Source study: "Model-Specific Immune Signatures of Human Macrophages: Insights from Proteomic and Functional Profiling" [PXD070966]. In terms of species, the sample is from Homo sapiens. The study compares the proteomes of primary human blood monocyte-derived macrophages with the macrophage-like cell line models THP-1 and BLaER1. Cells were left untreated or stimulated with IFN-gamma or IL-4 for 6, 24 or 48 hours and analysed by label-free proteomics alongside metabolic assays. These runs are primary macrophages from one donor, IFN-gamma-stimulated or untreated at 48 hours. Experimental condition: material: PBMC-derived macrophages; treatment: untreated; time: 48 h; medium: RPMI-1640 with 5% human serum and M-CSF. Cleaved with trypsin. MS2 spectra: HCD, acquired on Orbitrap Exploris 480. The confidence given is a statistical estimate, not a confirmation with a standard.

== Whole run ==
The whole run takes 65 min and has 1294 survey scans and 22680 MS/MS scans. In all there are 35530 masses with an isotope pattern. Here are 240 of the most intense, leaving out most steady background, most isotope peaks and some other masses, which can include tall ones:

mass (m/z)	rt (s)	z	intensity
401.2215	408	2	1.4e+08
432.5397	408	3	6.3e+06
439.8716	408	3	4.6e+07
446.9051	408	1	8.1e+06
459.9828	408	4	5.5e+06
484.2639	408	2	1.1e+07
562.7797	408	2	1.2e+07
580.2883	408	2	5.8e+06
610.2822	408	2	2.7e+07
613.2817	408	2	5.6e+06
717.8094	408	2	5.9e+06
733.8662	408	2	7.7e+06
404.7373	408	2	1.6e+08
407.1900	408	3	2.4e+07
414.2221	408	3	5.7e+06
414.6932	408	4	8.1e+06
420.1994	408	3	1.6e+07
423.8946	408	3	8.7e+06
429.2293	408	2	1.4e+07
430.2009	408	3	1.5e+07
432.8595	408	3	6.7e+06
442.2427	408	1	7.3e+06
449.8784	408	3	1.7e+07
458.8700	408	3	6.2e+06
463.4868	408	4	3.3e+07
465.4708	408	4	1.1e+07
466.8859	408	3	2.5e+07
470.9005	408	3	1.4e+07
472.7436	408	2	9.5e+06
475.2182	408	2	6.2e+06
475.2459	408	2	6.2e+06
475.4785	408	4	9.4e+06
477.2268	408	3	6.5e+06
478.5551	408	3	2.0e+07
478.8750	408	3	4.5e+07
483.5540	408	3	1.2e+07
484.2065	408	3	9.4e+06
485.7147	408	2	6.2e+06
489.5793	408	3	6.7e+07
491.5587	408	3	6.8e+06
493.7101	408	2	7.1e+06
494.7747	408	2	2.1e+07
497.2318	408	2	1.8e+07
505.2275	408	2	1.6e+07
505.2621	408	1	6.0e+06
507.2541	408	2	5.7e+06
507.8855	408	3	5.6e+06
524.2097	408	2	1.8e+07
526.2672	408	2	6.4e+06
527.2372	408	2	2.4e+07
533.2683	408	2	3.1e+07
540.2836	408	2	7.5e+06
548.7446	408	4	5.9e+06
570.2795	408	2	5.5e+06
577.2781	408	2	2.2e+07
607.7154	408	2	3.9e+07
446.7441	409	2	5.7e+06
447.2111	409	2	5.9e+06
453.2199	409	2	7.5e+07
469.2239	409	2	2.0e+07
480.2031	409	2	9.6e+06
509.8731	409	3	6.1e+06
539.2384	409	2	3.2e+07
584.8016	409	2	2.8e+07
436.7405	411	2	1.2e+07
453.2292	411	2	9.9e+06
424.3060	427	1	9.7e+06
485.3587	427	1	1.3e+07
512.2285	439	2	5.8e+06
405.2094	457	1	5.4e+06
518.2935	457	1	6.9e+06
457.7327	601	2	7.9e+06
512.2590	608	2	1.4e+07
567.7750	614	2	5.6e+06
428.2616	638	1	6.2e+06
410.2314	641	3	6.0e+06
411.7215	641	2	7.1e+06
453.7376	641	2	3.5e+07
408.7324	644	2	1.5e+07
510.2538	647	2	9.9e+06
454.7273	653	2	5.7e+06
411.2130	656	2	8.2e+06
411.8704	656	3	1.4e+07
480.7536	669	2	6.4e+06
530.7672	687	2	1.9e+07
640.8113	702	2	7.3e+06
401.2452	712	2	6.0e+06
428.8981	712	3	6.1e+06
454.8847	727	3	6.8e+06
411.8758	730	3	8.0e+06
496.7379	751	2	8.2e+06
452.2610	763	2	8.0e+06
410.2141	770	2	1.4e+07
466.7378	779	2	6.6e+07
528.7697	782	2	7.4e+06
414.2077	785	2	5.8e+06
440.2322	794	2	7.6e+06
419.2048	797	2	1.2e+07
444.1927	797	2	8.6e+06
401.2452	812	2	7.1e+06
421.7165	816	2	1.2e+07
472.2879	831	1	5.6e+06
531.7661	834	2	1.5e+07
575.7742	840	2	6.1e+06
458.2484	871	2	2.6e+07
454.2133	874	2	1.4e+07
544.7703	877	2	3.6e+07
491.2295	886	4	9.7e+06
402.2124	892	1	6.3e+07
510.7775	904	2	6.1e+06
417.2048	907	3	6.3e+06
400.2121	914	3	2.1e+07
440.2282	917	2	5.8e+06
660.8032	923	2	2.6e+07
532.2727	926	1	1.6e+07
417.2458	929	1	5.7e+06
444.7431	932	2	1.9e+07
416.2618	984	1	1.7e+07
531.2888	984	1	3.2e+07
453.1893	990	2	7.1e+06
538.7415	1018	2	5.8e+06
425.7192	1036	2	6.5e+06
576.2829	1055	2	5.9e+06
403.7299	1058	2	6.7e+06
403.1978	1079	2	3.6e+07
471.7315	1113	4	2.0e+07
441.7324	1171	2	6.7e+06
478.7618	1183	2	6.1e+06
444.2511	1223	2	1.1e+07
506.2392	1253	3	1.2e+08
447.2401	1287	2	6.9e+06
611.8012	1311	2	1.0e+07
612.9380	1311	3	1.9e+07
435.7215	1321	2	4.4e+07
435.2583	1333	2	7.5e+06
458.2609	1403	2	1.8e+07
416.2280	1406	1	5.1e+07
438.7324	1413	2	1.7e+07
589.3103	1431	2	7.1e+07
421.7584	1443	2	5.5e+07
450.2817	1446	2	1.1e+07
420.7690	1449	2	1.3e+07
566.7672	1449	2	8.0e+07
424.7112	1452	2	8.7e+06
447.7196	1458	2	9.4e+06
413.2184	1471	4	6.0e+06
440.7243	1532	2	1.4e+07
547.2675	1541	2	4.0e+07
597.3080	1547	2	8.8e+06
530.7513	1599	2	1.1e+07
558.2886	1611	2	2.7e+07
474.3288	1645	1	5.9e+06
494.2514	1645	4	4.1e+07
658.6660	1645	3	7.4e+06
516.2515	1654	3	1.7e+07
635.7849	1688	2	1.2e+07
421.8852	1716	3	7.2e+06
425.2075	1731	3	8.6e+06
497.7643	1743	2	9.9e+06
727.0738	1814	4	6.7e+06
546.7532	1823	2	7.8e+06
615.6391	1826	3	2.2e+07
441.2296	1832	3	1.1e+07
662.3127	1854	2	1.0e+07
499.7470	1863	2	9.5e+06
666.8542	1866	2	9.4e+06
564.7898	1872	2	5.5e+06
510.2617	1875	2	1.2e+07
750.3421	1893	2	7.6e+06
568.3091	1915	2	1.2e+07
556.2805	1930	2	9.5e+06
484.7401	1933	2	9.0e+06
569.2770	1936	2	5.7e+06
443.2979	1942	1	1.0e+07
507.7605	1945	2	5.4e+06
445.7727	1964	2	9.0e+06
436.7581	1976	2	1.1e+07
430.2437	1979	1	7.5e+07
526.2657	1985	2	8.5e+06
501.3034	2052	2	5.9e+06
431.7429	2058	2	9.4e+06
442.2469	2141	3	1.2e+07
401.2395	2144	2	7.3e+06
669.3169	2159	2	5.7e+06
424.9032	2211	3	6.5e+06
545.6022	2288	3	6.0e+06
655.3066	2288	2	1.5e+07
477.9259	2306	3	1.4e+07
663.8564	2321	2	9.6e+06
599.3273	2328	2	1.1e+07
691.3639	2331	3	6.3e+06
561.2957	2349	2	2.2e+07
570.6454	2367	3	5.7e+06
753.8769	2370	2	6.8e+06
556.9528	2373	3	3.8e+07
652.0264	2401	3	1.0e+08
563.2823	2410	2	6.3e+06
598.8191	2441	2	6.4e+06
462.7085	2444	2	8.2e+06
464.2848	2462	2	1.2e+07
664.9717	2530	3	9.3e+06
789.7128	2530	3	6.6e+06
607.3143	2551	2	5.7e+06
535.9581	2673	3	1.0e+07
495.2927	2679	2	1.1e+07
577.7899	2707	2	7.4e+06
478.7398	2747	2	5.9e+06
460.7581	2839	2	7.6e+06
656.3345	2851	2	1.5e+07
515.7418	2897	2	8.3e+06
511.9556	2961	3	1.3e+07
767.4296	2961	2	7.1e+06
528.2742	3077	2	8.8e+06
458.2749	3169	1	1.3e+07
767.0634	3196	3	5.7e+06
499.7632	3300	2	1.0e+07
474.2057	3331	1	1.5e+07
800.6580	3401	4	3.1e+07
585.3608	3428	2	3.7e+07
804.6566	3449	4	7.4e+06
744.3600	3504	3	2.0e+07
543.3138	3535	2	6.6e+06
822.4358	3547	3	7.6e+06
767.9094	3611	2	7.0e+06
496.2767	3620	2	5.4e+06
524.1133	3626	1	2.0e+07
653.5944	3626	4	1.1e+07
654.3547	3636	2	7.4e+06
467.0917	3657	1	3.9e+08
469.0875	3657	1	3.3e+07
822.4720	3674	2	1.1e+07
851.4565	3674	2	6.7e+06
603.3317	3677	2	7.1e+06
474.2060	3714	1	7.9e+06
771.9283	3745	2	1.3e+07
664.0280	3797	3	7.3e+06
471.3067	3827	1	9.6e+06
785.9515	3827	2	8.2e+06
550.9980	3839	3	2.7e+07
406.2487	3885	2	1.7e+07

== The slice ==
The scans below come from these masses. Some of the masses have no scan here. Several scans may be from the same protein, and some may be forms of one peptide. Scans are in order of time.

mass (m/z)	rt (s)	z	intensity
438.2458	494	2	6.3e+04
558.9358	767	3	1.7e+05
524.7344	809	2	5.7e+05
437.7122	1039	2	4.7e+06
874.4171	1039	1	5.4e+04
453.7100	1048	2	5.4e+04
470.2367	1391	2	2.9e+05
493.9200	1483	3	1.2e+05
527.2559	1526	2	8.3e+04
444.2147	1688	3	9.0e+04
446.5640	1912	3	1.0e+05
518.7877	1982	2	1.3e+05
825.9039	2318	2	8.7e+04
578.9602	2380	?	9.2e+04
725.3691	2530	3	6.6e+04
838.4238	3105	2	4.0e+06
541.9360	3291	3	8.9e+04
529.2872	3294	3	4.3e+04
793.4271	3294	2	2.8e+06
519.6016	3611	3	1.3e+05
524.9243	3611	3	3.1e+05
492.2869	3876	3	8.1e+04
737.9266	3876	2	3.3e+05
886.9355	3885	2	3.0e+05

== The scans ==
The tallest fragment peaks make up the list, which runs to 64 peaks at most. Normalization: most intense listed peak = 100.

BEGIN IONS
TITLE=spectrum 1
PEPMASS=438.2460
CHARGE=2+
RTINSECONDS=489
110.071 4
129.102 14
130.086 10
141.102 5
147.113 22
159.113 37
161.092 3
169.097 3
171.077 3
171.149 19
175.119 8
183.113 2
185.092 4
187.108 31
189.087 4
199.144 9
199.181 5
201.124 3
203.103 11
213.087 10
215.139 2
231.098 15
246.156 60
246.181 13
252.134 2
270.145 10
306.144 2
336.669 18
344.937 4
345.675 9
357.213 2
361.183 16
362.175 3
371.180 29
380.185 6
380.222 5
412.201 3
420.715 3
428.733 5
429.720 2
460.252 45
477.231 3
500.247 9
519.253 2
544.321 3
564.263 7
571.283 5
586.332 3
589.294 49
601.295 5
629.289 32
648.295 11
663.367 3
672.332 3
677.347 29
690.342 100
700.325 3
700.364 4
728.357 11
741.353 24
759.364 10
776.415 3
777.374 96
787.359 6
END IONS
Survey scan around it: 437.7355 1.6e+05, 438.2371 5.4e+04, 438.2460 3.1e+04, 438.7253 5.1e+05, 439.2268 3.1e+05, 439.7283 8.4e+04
Rank 1: VVLSSQDK - good, 90%
Source protein: BOS complex subunit NOMO1 (NOMO1, Q15155) (or a close relative)
Ion assignments:
  147.113 y1 +K
  477.231 y4 +SQD
  564.263 y5 +S
  677.347 y6 +L
  776.415 y7 +V
  199.144 b2 +VV
  129.102 y1-H2O
  130.086 y1-NH3
  171.149 a2
Another precursor seems to contribute: VSTEVDAR (2+), giving y1 175.119, b2 187.108, y2 246.156, y3 361.183, y4 460.252, y5 589.294, y6 690.342, y7 777.374

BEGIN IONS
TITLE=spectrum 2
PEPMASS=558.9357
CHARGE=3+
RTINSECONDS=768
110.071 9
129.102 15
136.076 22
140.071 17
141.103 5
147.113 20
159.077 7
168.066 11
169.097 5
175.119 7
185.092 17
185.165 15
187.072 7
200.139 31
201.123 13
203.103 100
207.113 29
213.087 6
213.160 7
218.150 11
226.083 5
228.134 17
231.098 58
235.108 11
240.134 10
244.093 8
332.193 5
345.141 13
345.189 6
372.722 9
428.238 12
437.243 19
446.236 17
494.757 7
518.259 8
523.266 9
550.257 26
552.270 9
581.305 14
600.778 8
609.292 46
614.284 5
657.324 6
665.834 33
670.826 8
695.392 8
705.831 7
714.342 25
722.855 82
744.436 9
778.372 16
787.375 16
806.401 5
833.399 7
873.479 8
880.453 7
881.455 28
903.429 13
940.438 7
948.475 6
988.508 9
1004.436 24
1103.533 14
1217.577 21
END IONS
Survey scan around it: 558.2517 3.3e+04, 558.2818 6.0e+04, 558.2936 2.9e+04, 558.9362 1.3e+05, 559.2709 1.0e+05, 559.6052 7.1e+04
Rank 1: TENLNDDEK[Carbamidomethyl]LNNAK - fair, 75%
Source protein: Plastin-2 (LCP1, P13796), if the peptide is right
Ion assignments:
  147.113 y1 +K
  218.150 y2 +A
  332.193 y3 +N
  446.236 y4 +N
  744.436 y6 +K[Carbamidomethyl]L
  372.722 y6++
  873.479 y7 +E
  437.243 y7++
  988.508 y8 +D
  494.757 y8++
  1103.533 y9 +D
  552.270 y9++
  1217.577 y10 +N
  609.292 y10++
  665.834 y11++ +L
  722.855 y12++ +N
  787.375 y13++ +E
  231.098 b2 +TE
  345.141 b3 +N
  129.102 y1-H2O
  200.139 y2-H2O
  201.123 y2-NH3
  428.238 y7-H2O++
  600.778 y10-NH3++
  657.324 y11-NH3++
  714.342 y12-NH3++
  778.372 y13-H2O++
  213.087 b2-H2O
  203.103 a2
  226.083 EN-H2O internal
  228.134 NL internal
  244.093 EN internal

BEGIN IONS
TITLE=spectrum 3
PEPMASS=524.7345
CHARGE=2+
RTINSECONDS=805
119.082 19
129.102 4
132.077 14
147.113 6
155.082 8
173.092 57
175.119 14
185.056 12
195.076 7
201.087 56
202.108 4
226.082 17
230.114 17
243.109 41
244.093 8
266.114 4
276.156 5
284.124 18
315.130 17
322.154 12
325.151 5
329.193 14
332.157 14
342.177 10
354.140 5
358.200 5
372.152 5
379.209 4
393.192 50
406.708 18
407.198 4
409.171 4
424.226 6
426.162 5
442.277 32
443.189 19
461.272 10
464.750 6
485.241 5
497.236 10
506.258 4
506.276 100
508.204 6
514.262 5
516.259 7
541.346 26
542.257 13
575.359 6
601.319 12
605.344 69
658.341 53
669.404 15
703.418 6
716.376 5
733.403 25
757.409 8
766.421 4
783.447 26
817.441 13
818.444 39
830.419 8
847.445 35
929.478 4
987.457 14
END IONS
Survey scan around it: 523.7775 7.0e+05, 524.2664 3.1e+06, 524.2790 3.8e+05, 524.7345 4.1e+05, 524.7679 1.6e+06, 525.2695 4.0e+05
Rank 1: none found
Several fragments fit a peptide of similar m/z: AENQVLAM[Oxidation]R (2+), giving y1 175.119, b2 201.087, b3 315.130, y2 322.154, y3 393.192, b4 443.189, y4 506.276, b5 542.257, y5 605.344, y6 733.403, y7 847.445

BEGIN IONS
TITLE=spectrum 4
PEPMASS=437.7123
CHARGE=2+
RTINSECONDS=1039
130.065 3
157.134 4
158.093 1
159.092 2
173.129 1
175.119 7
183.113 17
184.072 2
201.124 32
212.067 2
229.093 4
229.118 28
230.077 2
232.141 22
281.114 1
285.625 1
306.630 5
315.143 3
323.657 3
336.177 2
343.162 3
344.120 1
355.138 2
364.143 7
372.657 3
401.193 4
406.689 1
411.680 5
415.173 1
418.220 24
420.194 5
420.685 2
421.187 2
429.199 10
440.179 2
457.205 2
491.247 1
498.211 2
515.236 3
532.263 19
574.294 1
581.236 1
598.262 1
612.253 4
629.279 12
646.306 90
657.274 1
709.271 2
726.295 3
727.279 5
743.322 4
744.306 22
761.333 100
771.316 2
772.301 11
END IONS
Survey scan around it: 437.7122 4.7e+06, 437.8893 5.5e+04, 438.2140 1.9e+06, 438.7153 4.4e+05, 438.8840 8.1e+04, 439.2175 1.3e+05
Rank 1: LDNNWGR - firm, 99%
Source protein: Galectin-3 (LGALS3, P17931)
Ion assignments:
  175.119 y1 +R
  232.141 y2 +G
  418.220 y3 +W
  532.263 y4 +N
  646.306 y5 +N
  323.657 y5++
  761.333 y6 +D
  229.118 b2 +LD
  343.162 b3 +N
  457.205 b4 +N
  158.093 y1-NH3
  401.193 y3-NH3
  515.236 y4-NH3
  629.279 y5-NH3
  315.143 y5-NH3++
  743.322 y6-H2O
  744.306 y6-NH3
  372.657 y6-NH3++
  440.179 b4-NH3
  201.124 a2
  429.199 parent-NH3++
  229.093 NN internal
  230.077 DN internal
  344.120 DNN internal
  415.173 NNW internal
  159.092 Imm-W

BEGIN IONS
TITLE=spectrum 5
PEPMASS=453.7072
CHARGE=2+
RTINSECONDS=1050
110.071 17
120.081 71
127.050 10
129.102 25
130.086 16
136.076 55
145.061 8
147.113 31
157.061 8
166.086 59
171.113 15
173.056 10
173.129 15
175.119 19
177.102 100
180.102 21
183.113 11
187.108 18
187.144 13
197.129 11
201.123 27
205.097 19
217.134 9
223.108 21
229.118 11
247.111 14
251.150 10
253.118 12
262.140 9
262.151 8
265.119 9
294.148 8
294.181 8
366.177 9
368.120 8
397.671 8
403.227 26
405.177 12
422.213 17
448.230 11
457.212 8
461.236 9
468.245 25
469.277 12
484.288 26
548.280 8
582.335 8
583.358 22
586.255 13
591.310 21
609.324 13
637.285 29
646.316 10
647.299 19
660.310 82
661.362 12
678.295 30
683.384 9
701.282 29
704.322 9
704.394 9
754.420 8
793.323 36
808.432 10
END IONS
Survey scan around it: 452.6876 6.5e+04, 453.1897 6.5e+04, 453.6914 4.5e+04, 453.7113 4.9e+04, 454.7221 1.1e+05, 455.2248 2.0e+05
Rank 1: LDNNW[Dioxidation]GR - speculative, 35%
Source protein: Galectin-3 (LGALS3, P17931), if the peptide is right
Ion assignments:
  175.119 y1 +R
  678.295 y5
  793.323 y6 +D
  229.118 b2 +LD
  201.123 a2

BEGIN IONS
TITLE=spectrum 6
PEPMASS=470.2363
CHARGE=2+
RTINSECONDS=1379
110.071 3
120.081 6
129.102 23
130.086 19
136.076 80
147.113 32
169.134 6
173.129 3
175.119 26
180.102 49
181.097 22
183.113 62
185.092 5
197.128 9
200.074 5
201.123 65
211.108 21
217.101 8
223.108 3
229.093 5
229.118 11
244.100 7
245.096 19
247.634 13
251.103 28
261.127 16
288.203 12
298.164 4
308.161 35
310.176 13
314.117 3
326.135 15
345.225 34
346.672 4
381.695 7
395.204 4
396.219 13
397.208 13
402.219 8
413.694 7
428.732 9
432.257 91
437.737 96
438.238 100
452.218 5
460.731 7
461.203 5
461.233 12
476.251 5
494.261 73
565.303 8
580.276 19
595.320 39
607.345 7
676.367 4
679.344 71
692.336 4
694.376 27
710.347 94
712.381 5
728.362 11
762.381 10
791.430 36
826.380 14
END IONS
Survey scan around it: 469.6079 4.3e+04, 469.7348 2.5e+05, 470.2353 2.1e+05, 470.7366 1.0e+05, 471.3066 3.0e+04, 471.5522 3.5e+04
Rank 1: M[Oxidation]PSLPSYK isolated at M+1 - good, 90%
Source protein: Transketolase (TKT, P29401)
Ion assignments:
  147.113 y1 +K
  310.176 y2 +Y
  397.208 y3 +S
  494.261 y4 +P
  247.634 y4++
  607.345 y5 +L
  694.376 y6 +S
  791.430 y7 +P
  396.219 y7++
  245.096 b2 +M[Oxidation]P
  129.102 y1-H2O
  130.086 y1-NH3
  476.251 y4-H2O
  676.367 y6-H2O
  181.097 b2-CH4SO
  314.117 b3-H2O
  728.362 b7-CH4SO
  217.101 a2
  437.737 parent-CH4SO++
  460.731 parent-H2O++
  136.076 Imm-Y
  438.238 parent-CH4SO++ isotope
  461.233 parent-H2O++ isotope

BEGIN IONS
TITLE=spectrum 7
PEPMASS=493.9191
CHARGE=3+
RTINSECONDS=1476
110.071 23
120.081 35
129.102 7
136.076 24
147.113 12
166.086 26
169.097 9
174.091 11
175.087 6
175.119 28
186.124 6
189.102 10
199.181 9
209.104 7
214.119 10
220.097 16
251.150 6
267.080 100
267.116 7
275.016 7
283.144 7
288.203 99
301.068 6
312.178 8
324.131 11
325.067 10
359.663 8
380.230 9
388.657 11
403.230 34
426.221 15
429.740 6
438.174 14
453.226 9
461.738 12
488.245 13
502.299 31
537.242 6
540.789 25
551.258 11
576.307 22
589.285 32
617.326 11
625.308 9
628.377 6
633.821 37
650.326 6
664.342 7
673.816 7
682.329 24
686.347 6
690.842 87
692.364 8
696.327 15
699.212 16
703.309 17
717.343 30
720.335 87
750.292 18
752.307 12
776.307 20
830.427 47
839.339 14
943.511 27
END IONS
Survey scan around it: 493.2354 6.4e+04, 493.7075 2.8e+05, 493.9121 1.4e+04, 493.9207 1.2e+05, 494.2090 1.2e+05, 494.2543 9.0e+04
Rank 1: VNDAHLLQYNHR - firm, 99%
Source protein: Galectin-3 (LGALS3, P17931)
Ion assignments:
  175.119 y1 +R
  312.178 y2 +H
  426.221 y3 +N
  589.285 y4 +Y
  717.343 y5 +Q
  830.427 y6 +L
  943.511 y7 +L
  540.789 y8++ +H
  576.307 y9++ +A
  633.821 y10++ +D
  690.842 y11++ +N
  214.119 b2 +VN
  537.242 b5 +DAH
  650.326 b6 +L
  625.308 y10-NH3++
  682.329 y11-NH3++
  186.124 a2
  488.245 parent-NH3+++
  324.131 DAH internal
  438.174 NDAH internal
  110.071 Imm-H
  136.076 Imm-Y

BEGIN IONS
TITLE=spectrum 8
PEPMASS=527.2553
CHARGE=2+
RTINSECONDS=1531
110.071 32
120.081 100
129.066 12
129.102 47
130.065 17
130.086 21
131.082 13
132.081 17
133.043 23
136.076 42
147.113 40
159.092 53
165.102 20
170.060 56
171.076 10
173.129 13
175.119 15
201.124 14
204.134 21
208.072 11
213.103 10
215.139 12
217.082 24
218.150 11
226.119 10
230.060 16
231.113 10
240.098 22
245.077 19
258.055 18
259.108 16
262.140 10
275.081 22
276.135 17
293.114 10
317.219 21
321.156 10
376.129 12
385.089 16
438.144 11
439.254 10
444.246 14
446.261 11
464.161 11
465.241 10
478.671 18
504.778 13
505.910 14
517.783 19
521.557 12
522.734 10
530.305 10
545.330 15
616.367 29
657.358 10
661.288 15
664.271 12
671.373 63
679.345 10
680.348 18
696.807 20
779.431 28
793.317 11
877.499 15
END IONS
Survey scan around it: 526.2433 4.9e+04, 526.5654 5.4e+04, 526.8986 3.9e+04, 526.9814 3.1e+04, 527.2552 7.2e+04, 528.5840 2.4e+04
Rank 1: C[Carbamidomethyl]NYAVELGK - firm, 99%
Source protein: Plastin-2 (LCP1, P13796) (or a close relative)
Ion assignments:
  147.113 y1 +K
  204.134 y2 +G
  317.219 y3 +L
  446.261 y4 +E
  545.330 y5 +V
  616.367 y6 +A
  779.431 y7 +Y
  275.081 b2 +C[Carbamidomethyl]N
  438.144 b3 +Y
  129.102 y1-H2O
  130.086 y1-NH3
  258.055 b2-NH3
  133.043 a1
  136.076 Imm-Y

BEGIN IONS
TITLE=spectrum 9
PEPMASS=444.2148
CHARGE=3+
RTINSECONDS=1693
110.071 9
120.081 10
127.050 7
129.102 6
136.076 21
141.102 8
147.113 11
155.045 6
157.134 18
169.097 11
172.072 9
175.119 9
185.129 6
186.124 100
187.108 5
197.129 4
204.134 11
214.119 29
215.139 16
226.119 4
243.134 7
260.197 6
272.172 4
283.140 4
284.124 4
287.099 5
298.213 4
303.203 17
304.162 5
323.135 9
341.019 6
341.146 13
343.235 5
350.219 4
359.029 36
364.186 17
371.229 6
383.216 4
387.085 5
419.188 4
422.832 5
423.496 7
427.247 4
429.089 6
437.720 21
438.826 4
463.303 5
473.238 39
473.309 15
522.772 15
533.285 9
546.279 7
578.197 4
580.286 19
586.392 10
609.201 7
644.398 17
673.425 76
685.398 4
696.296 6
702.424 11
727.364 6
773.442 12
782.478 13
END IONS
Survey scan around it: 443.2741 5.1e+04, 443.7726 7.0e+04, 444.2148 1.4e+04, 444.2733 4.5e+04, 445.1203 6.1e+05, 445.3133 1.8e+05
Rank 1: GNDVAFH[Carbamidomethyl]FNPR - good, 90%
Source protein: Galectin-3 (LGALS3, P17931)
Ion assignments:
  175.119 y1 +R
  272.172 y2 +P
  533.285 y4 +FN
  727.364 y5 +H[Carbamidomethyl]
  364.186 y5++
  437.720 y6++ +F
  473.238 y7++ +A
  522.772 y8++ +V
  580.286 y9++ +D
  172.072 b2 +GN
  287.099 b3 +D
  155.045 b2-NH3
  110.071 Imm-H
  120.081 Imm-F

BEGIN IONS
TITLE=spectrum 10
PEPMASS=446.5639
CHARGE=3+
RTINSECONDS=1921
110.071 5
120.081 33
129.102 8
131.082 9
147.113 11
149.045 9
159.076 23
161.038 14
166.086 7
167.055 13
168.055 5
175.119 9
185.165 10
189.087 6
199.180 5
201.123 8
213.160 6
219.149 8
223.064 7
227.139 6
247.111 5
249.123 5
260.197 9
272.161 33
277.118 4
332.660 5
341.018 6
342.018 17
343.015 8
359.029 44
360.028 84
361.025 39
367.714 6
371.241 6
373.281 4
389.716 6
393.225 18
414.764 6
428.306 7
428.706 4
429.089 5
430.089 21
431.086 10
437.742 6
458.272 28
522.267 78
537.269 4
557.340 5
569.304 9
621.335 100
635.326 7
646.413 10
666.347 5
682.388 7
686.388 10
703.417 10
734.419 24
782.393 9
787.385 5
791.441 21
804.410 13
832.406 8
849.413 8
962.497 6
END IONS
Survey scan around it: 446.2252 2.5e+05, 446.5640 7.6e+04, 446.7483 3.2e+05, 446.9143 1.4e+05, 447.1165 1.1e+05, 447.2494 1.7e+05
Rank 1: VFELM[Dioxidation]TSLHTK - tentative, 40%
Source protein: Proteasome activator complex subunit 1 (PSME1, Q06323), if the peptide is right
Ion assignments:
  147.113 y1 +K
  686.388 y6
  849.413 y7 +M[Dioxidation]
  962.497 y8 +L
  129.102 y1-H2O
  537.269 y9-H2O++
  219.149 a2
  110.071 Imm-H
  120.081 Imm-F

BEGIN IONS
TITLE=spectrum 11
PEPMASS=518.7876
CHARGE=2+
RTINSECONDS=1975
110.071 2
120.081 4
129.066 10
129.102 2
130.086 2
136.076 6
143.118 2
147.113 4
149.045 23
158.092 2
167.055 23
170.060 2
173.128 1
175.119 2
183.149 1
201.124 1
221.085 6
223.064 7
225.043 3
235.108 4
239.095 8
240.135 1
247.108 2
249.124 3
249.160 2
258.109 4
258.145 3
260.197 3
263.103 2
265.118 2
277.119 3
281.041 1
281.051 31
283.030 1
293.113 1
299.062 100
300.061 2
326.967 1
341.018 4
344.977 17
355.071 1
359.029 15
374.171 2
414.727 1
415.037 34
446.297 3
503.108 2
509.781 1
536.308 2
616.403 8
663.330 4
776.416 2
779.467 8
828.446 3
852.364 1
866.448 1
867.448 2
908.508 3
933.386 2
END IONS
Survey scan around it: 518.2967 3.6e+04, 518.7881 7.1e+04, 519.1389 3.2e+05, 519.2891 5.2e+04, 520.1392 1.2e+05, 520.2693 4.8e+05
Rank 1: GAEYVASVLK - good, 90%
Source protein: Scinderin (SCIN, Q9Y6U3)
Ion assignments:
  147.113 y1 +K
  260.197 y2 +L
  446.297 y4 +SV
  616.403 y6 +VA
  779.467 y7 +Y
  908.508 y8 +E
  129.066 b2 +GA
  258.109 b3 +E
  129.102 y1-H2O
  130.086 y1-NH3
  509.781 parent-H2O++
  136.076 Imm-Y

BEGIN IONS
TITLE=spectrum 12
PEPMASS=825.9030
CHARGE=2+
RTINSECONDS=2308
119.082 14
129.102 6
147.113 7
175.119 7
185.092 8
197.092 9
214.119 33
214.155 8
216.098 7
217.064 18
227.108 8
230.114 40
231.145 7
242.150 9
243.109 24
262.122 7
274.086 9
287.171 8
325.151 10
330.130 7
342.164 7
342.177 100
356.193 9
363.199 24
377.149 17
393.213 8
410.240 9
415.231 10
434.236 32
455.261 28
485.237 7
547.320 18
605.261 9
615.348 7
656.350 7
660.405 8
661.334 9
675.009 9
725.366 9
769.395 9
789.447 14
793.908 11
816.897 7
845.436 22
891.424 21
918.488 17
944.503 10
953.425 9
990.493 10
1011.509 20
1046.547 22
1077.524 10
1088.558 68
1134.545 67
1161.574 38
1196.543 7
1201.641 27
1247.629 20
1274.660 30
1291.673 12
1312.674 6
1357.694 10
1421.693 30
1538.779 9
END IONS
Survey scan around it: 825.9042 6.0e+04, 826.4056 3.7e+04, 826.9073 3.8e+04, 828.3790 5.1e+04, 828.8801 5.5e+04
Rank 1: TQM[Oxidation]LDQEELLASTR - firm, 99%
Source protein: Kinesin-1 heavy chain (KIF5B, P33176)
Ion assignments:
  175.119 y1 +R
  363.199 y3 +ST
  434.236 y4 +A
  547.320 y5 +L
  660.405 y6 +L
  789.447 y7 +E
  918.488 y8 +E
  1046.547 y9 +Q
  1161.574 y10 +D
  1274.660 y11 +L
  1421.693 y12 +M[Oxidation]
  230.114 b2 +TQ
  377.149 b3 +M[Oxidation]
  605.261 b5 +LD
  1357.694 y12-CH4SO
  793.908 parent-CH4SO++
  816.897 parent-H2O++

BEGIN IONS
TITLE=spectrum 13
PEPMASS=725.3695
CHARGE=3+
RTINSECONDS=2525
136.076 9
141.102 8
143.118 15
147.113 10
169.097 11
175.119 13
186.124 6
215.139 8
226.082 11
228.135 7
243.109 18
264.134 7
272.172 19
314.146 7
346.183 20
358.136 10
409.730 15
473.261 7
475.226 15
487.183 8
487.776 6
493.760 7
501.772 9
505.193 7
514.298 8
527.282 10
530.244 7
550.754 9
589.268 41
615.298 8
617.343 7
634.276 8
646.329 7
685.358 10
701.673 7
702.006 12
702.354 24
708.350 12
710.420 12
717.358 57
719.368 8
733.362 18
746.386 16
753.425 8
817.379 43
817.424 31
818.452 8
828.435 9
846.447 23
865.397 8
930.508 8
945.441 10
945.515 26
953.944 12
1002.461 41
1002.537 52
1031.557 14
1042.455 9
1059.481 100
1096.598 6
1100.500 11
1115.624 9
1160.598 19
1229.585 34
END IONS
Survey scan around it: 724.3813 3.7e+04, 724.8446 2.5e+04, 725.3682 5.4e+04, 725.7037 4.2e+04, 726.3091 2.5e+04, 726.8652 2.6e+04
Rank 1: NQAK[Carbamidomethyl]FSLVGIGGQDLNEGNR - fair, 75%
Source protein: Plastin-2 (LCP1, P13796), if the peptide is right
Ion assignments:
  175.119 y1 +R
  346.183 y3 +GN
  475.226 y4 +E
  589.268 y5 +N
  702.354 y6 +L
  817.379 y7 +D
  945.441 y8 +Q
  1002.461 y9 +G
  1059.481 y10 +G
  530.244 y10++
  1229.585 y12 +GI
  615.298 y12++
  243.109 b2 +NQ
  314.146 b3 +A
  646.329 b5 +K[Carbamidomethyl]F
  733.362 b6 +S
  846.447 b7 +L
  945.515 b8 +V
  473.261 b8++
  1002.537 b9 +G
  501.772 b9++
  1115.624 b10 +I
  1042.455 y10-NH3
  226.082 b2-NH3
  828.435 b7-H2O
  818.452 a7
  719.368 parent-H2O+++
  228.135 LN internal
  358.136 GGQD internal

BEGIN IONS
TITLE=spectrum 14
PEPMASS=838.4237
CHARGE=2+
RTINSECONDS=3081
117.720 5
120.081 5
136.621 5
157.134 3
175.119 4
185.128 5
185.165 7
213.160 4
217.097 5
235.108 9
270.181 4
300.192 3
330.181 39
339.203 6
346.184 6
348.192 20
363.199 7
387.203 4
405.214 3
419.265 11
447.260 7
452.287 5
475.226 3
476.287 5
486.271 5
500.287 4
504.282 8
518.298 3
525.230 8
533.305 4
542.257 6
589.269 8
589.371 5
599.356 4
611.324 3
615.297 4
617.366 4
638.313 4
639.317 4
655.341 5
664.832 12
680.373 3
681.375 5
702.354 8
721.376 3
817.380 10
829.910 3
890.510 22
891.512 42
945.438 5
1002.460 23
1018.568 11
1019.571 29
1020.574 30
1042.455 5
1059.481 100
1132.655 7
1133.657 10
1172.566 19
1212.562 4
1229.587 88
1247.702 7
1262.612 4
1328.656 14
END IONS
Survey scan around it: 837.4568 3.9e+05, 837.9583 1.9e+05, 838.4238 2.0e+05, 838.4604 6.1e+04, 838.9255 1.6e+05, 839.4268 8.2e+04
Rank 1: FSLVGIGGQDLNEGNR - firm, 99%
Source protein: Plastin-2 (LCP1, P13796)
Ion assignments:
  175.119 y1 +R
  346.184 y3 +GN
  475.226 y4 +E
  589.269 y5 +N
  702.354 y6 +L
  817.380 y7 +D
  945.438 y8 +Q
  1002.460 y9 +G
  1059.481 y10 +G
  1172.566 y11 +I
  1229.587 y12 +G
  615.297 y12++
  1328.656 y13 +V
  664.832 y13++
  721.376 y14++ +L
  235.108 b2 +FS
  348.192 b3 +L
  447.260 b4 +V
  504.282 b5 +G
  617.366 b6 +I
  1042.455 y10-NH3
  1212.562 y12-NH3
  217.097 b2-H2O
  330.181 b3-H2O
  486.271 b5-H2O
  599.356 b6-H2O
  419.265 a4
  476.287 a5
  589.371 a6
  829.910 parent-NH3++
  185.165 LV-CO internal
  213.160 LV internal
  270.181 LVG internal
  300.192 SLV internal
  120.081 Imm-F

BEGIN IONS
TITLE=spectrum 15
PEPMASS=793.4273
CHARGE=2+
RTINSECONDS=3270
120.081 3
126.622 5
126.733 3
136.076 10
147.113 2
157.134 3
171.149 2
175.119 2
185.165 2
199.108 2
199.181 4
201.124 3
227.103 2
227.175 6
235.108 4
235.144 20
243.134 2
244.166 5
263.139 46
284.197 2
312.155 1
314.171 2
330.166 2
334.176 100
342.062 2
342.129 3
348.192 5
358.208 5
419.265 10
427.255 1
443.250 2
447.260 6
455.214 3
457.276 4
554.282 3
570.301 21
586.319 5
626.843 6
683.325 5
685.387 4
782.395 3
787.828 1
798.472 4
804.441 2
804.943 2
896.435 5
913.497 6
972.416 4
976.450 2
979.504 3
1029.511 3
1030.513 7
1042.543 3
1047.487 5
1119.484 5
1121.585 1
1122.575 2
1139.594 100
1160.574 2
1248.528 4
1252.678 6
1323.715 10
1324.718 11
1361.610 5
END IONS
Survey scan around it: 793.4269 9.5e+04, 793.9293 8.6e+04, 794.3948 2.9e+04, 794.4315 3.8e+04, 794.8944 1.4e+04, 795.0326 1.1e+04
Rank 1: VYALPEDLVEVNPK - firm, 99%
Source protein: Plastin-2 (LCP1, P13796)
Ion assignments:
  147.113 y1 +K
  244.166 y2 +P
  358.208 y3 +N
  457.276 y4 +V
  586.319 y5 +E
  685.387 y6 +V
  798.472 y7 +L
  913.497 y8 +D
  1042.543 y9 +E
  1139.594 y10 +P
  570.301 y10++
  1252.678 y11 +L
  626.843 y11++
  1323.715 y12 +A
  263.139 b2 +VY
  334.176 b3 +A
  447.260 b4 +L
  1121.585 y10-H2O
  1122.575 y10-NH3
  235.144 a2
  419.265 a4
  199.108 PE-CO internal
  227.103 PE internal
  235.108 YA internal
  342.129 PED internal
  348.192 YAL internal
  455.214 LPED internal
  554.282 PEDLV internal
  683.325 PEDLVE internal
  136.076 Imm-Y
  1324.718 y12 isotope
Another precursor seems to contribute: LLLEFTDTSYEEK (2+), giving b2 227.175, y8 972.416, y9 1119.484, y10 1248.528, y11 1361.610

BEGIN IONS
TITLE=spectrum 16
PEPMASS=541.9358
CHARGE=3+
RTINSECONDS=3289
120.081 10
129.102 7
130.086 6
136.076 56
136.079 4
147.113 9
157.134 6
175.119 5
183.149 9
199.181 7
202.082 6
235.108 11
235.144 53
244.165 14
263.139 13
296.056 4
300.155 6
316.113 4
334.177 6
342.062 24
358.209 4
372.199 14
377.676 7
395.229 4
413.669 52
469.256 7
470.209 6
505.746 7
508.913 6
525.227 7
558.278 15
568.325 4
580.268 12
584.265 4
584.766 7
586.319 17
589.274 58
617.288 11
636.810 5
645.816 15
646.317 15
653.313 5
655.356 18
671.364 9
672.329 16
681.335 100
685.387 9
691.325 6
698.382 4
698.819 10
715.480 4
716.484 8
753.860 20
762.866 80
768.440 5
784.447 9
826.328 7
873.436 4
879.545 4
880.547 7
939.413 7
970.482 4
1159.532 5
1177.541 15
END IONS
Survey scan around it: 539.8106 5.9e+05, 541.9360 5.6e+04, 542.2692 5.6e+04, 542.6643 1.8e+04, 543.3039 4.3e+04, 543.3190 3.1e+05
Compared with scan 15, this peptide measures about 37.95 Da heavier. The peaks in common include that scan's b2, b3, y1, y2, y3, y5 and y6. Moved by the same mass, divided by the ion's charge: that scan's y10 to 1177.541, y10++ to 589.274, y11++ to 645.816.
Rank 1: VYALPEDLVEVNPK + a calcium ion in place of two protons (+37.947 Da) (site open) - good, 90%
Source protein: Plastin-2 (LCP1, P13796)
Ion assignments:
  147.113 y1 +K
  244.165 y2 +P
  358.209 y3 +N
  586.319 y5 +EV
  685.387 y6 +V
  1177.541 y10
  589.274 y10++
  645.816 y11++ +L
  681.335 y12++ +A
  762.866 y13++ +Y
  508.913 y13+++
  263.139 b2 +VY
  334.177 b3 +A
  826.328 b7
  939.413 b8 +L
  129.102 y1-H2O
  130.086 y1-NH3
  1159.532 y10-H2O
  580.268 y10-H2O++
  636.810 y11-H2O++
  672.329 y12-H2O++
  753.860 y13-H2O++
  235.144 a2
  235.108 YA internal
  136.076 Imm-Y
  646.317 y11++ isotope

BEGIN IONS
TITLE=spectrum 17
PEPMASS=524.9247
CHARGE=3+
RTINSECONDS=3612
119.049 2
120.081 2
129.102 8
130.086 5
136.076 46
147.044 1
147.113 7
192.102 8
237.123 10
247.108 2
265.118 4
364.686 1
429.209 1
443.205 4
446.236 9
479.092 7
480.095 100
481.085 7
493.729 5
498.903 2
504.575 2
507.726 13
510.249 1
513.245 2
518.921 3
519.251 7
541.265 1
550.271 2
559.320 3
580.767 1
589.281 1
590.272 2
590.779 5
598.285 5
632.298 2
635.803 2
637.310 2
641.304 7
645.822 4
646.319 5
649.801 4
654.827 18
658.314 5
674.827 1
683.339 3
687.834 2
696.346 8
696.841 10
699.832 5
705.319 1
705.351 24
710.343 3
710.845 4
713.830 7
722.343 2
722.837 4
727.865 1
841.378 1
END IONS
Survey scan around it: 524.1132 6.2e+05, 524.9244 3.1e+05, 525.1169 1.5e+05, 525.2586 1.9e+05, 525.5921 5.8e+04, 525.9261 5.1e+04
Rank 1: YTLNILEEIGGGQK with a calcium ion in place of two protons (+37.947 Da); the site is not settled - good, 90%
Source protein: Plastin-2 (LCP1, P13796)
Ion assignments:
  147.113 y1 +K
  446.236 y5
  559.320 y6 +I
  541.265 y10++
  598.285 y11++ +N
  654.827 y12++ +L
  705.351 y13++ +T
  265.118 b2 +YT
  129.102 y1-H2O
  130.086 y1-NH3
  429.209 y5-NH3
  589.281 y11-H2O++
  645.822 y12-H2O++
  646.319 y12-NH3++
  696.346 y13-H2O++
  696.841 y13-NH3++
  247.108 b2-H2O
  237.123 a2
  518.921 parent-H2O+++
  519.251 parent-NH3+++
  136.076 Imm-Y

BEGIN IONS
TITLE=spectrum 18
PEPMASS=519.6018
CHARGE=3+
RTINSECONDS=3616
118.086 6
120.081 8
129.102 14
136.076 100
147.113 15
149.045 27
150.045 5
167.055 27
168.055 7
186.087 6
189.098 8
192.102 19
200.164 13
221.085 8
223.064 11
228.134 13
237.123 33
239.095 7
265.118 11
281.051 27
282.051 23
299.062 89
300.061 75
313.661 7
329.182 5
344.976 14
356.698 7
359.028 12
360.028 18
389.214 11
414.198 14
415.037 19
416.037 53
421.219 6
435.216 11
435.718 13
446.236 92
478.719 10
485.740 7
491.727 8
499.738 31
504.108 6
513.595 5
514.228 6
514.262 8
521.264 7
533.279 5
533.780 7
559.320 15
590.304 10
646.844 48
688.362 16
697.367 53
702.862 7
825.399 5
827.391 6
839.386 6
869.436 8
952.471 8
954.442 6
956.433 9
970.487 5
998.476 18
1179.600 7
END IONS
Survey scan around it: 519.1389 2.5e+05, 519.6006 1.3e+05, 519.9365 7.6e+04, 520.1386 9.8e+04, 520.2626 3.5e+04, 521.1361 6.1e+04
Relative to scan 17, this peptide measures about 15.97 Da lighter. The peaks in common include that scan's b2, y1, y5 and y6. Shifted by that mass, divided by the ion's charge: that scan's y10++ to 533.279, y11++ to 590.304, y12++ to 646.844, y13++ to 697.367.
Rank 1: YTLNILEEIGGGQK + a sodium ion in place of a proton (+21.982 Da) (site open) - good, 90%
Source protein: Plastin-2 (LCP1, P13796)
Ion assignments:
  147.113 y1 +K
  389.214 y4 +GGQ
  446.236 y5 +G
  559.320 y6 +I
  688.362 y7 +E
  839.386 y8 +E[Cation:Na]
  952.471 y9 +L
  533.279 y10++ +I
  1179.600 y11 +N
  590.304 y11++
  646.844 y12++ +L
  697.367 y13++ +T
  265.118 b2 +YT
  869.436 b7
  998.476 b8 +E
  129.102 y1-H2O
  237.123 a2
  970.487 a8
  513.595 parent-H2O+++
  228.134 IGG internal
  329.182 TLN internal
  136.076 Imm-Y
  533.780 y10++ isotope

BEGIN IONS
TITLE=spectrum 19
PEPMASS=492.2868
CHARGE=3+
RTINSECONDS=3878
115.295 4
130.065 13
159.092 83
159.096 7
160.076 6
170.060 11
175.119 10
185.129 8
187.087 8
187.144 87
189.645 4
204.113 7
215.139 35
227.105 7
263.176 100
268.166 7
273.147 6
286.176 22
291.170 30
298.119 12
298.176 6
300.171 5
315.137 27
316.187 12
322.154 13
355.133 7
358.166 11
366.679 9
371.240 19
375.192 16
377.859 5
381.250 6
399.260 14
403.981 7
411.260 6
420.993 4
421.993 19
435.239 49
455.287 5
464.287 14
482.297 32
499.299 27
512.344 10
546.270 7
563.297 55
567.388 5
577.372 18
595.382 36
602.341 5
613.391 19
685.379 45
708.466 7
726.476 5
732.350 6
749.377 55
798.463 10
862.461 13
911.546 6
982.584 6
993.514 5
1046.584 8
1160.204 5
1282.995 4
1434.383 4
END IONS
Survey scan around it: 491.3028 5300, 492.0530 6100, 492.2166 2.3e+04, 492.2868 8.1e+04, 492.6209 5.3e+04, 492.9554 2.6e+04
Rank 1: TLTLALIWQLM[Oxidation]R - firm, 99%
Source protein: Plastin-2 (LCP1, P13796)
Ion assignments:
  175.119 y1 +R
  322.154 y2 +M[Oxidation]
  435.239 y3 +L
  563.297 y4 +Q
  749.377 y5 +W
  375.192 y5++
  862.461 y6 +I
  1046.584 y8 +AL
  215.139 b2 +TL
  316.187 b3 +T
  613.391 b6 +LAL
  726.476 b7 +I
  371.240 y3-CH4SO
  499.299 y4-CH4SO
  546.270 y4-NH3
  685.379 y5-CH4SO
  732.350 y5-NH3
  366.679 y5-NH3++
  798.463 y6-CH4SO
  911.546 y7-CH4SO
  982.584 y8-CH4SO
  298.176 b3-H2O
  411.260 b4-H2O
  482.297 b5-H2O
  595.382 b6-H2O
  708.466 b7-H2O
  187.144 a2
  185.129 LA internal
  268.166 TLA-H2O internal
  286.176 TLA internal
  300.171 IW internal
  399.260 LTLA internal
  159.092 Imm-W

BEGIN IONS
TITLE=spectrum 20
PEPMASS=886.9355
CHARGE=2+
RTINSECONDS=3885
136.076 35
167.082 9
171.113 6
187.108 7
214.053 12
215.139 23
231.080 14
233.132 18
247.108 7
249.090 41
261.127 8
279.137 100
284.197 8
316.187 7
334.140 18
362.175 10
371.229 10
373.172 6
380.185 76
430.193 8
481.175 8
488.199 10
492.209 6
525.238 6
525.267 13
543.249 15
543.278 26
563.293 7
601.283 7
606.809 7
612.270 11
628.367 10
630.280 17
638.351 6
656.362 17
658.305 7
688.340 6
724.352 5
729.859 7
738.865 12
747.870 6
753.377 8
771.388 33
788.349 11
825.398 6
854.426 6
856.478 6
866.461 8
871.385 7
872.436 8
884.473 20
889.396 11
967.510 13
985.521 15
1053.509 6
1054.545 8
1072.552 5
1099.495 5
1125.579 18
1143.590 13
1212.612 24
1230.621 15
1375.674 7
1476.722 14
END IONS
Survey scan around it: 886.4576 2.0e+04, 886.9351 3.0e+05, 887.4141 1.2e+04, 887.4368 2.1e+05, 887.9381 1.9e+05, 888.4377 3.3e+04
Rank 1: LGISGDIDLTSASYTM[Oxidation]I - firm, 99%
Source protein: Galectin-3 (LGALS3, P17931)
Ion assignments:
  279.137 y2 +M[Oxidation]I
  380.185 y3 +T
  543.249 y4 +Y
  630.280 y5 +S
  788.349 y7 +SA
  889.396 y8 +T
  171.113 b2 +LG
  284.197 b3 +I
  371.229 b4 +S
  543.278 b6 +GD
  656.362 b7 +I
  771.388 b8 +D
  884.473 b9 +L
  985.521 b10 +T
  1072.552 b11 +S
  1143.590 b12 +A
  1230.621 b13 +S
  215.139 y2-CH4SO
  261.127 y2-H2O
  316.187 y3-CH4SO
  362.175 y3-H2O
  525.238 y4-H2O
  612.270 y5-H2O
  724.352 y7-CH4SO
  825.398 y8-CH4SO
  871.385 y8-H2O
  1053.509 y10-CH4SO
  1099.495 y10-H2O
  525.267 b6-H2O
  638.351 b7-H2O
  753.377 b8-H2O
  866.461 b9-H2O
  967.510 b10-H2O
  1054.545 b11-H2O
  1125.579 b12-H2O
  1212.612 b13-H2O
  1375.674 b14-H2O
  1476.722 b15-H2O
  628.367 a7
  856.478 a9
  231.080 TM[Oxidation]-H2O internal
  249.090 TM[Oxidation] internal
  373.172 ISGD internal
  136.076 Imm-Y

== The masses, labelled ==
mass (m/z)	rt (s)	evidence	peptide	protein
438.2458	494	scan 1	VVLSSQDK	NOMO1 (or a close relative)
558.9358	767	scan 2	TENLNDDEK[Carbamidomethyl]LNNAK (uncertain)	LCP1, if the peptide is right
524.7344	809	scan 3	not assigned	-
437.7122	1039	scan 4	LDNNWGR	LGALS3
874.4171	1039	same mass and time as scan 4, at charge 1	LDNNWGR	LGALS3
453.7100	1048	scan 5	LDNNW[Dioxidation]GR (only a guess)	LGALS3, if the peptide is right
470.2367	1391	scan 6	M[Oxidation]PSLPSYK isolated at M+1	TKT
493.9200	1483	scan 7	VNDAHLLQYNHR	LGALS3
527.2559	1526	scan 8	C[Carbamidomethyl]NYAVELGK	LCP1 (or a close relative)
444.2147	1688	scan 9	GNDVAFH[Carbamidomethyl]FNPR	LGALS3
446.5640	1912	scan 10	VFELM[Dioxidation]TSLHTK (only a guess)	PSME1, if the peptide is right
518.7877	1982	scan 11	GAEYVASVLK	SCIN
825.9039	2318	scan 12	TQM[Oxidation]LDQEELLASTR	KIF5B
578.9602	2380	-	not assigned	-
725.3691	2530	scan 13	NQAK[Carbamidomethyl]FSLVGIGGQDLNEGNR (uncertain)	LCP1, if the peptide is right
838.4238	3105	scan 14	FSLVGIGGQDLNEGNR	LCP1
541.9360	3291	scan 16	VYALPEDLVEVNPK plus a calcium ion in place of two protons (+37.947 Da), site not determined	LCP1
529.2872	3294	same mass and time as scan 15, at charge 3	VYALPEDLVEVNPK	LCP1
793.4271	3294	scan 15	VYALPEDLVEVNPK	LCP1
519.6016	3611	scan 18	YTLNILEEIGGGQK with a sodium ion in place of a proton (+21.982 Da) (unlocalised)	LCP1
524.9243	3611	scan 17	YTLNILEEIGGGQK + a calcium ion in place of two protons (+37.947 Da) (site open)	LCP1
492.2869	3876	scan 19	TLTLALIWQLM[Oxidation]R	LCP1
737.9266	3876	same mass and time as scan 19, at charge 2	TLTLALIWQLM[Oxidation]R	LCP1
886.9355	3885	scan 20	LGISGDIDLTSASYTM[Oxidation]I	LGALS3

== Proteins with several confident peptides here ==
- Scans 4, 7, 9 and 20: 4 peptides of Galectin-3 (LGALS3, P17931). These scans cover residues 152-162, 177-183, 213-224 and 234-250 of its 250 residues. Scan 5 may belong here too.
- Scans 8, 14, 15, 16, 17, 18 and 19: 5 peptides of Plastin-2 (LCP1, P13796). These scans cover residues 460-468, 473-500, 502-515 and 597-610 of its 627 residues. 1 of the peptides could also come from a close relative. Scans 2 and 13 may belong here too.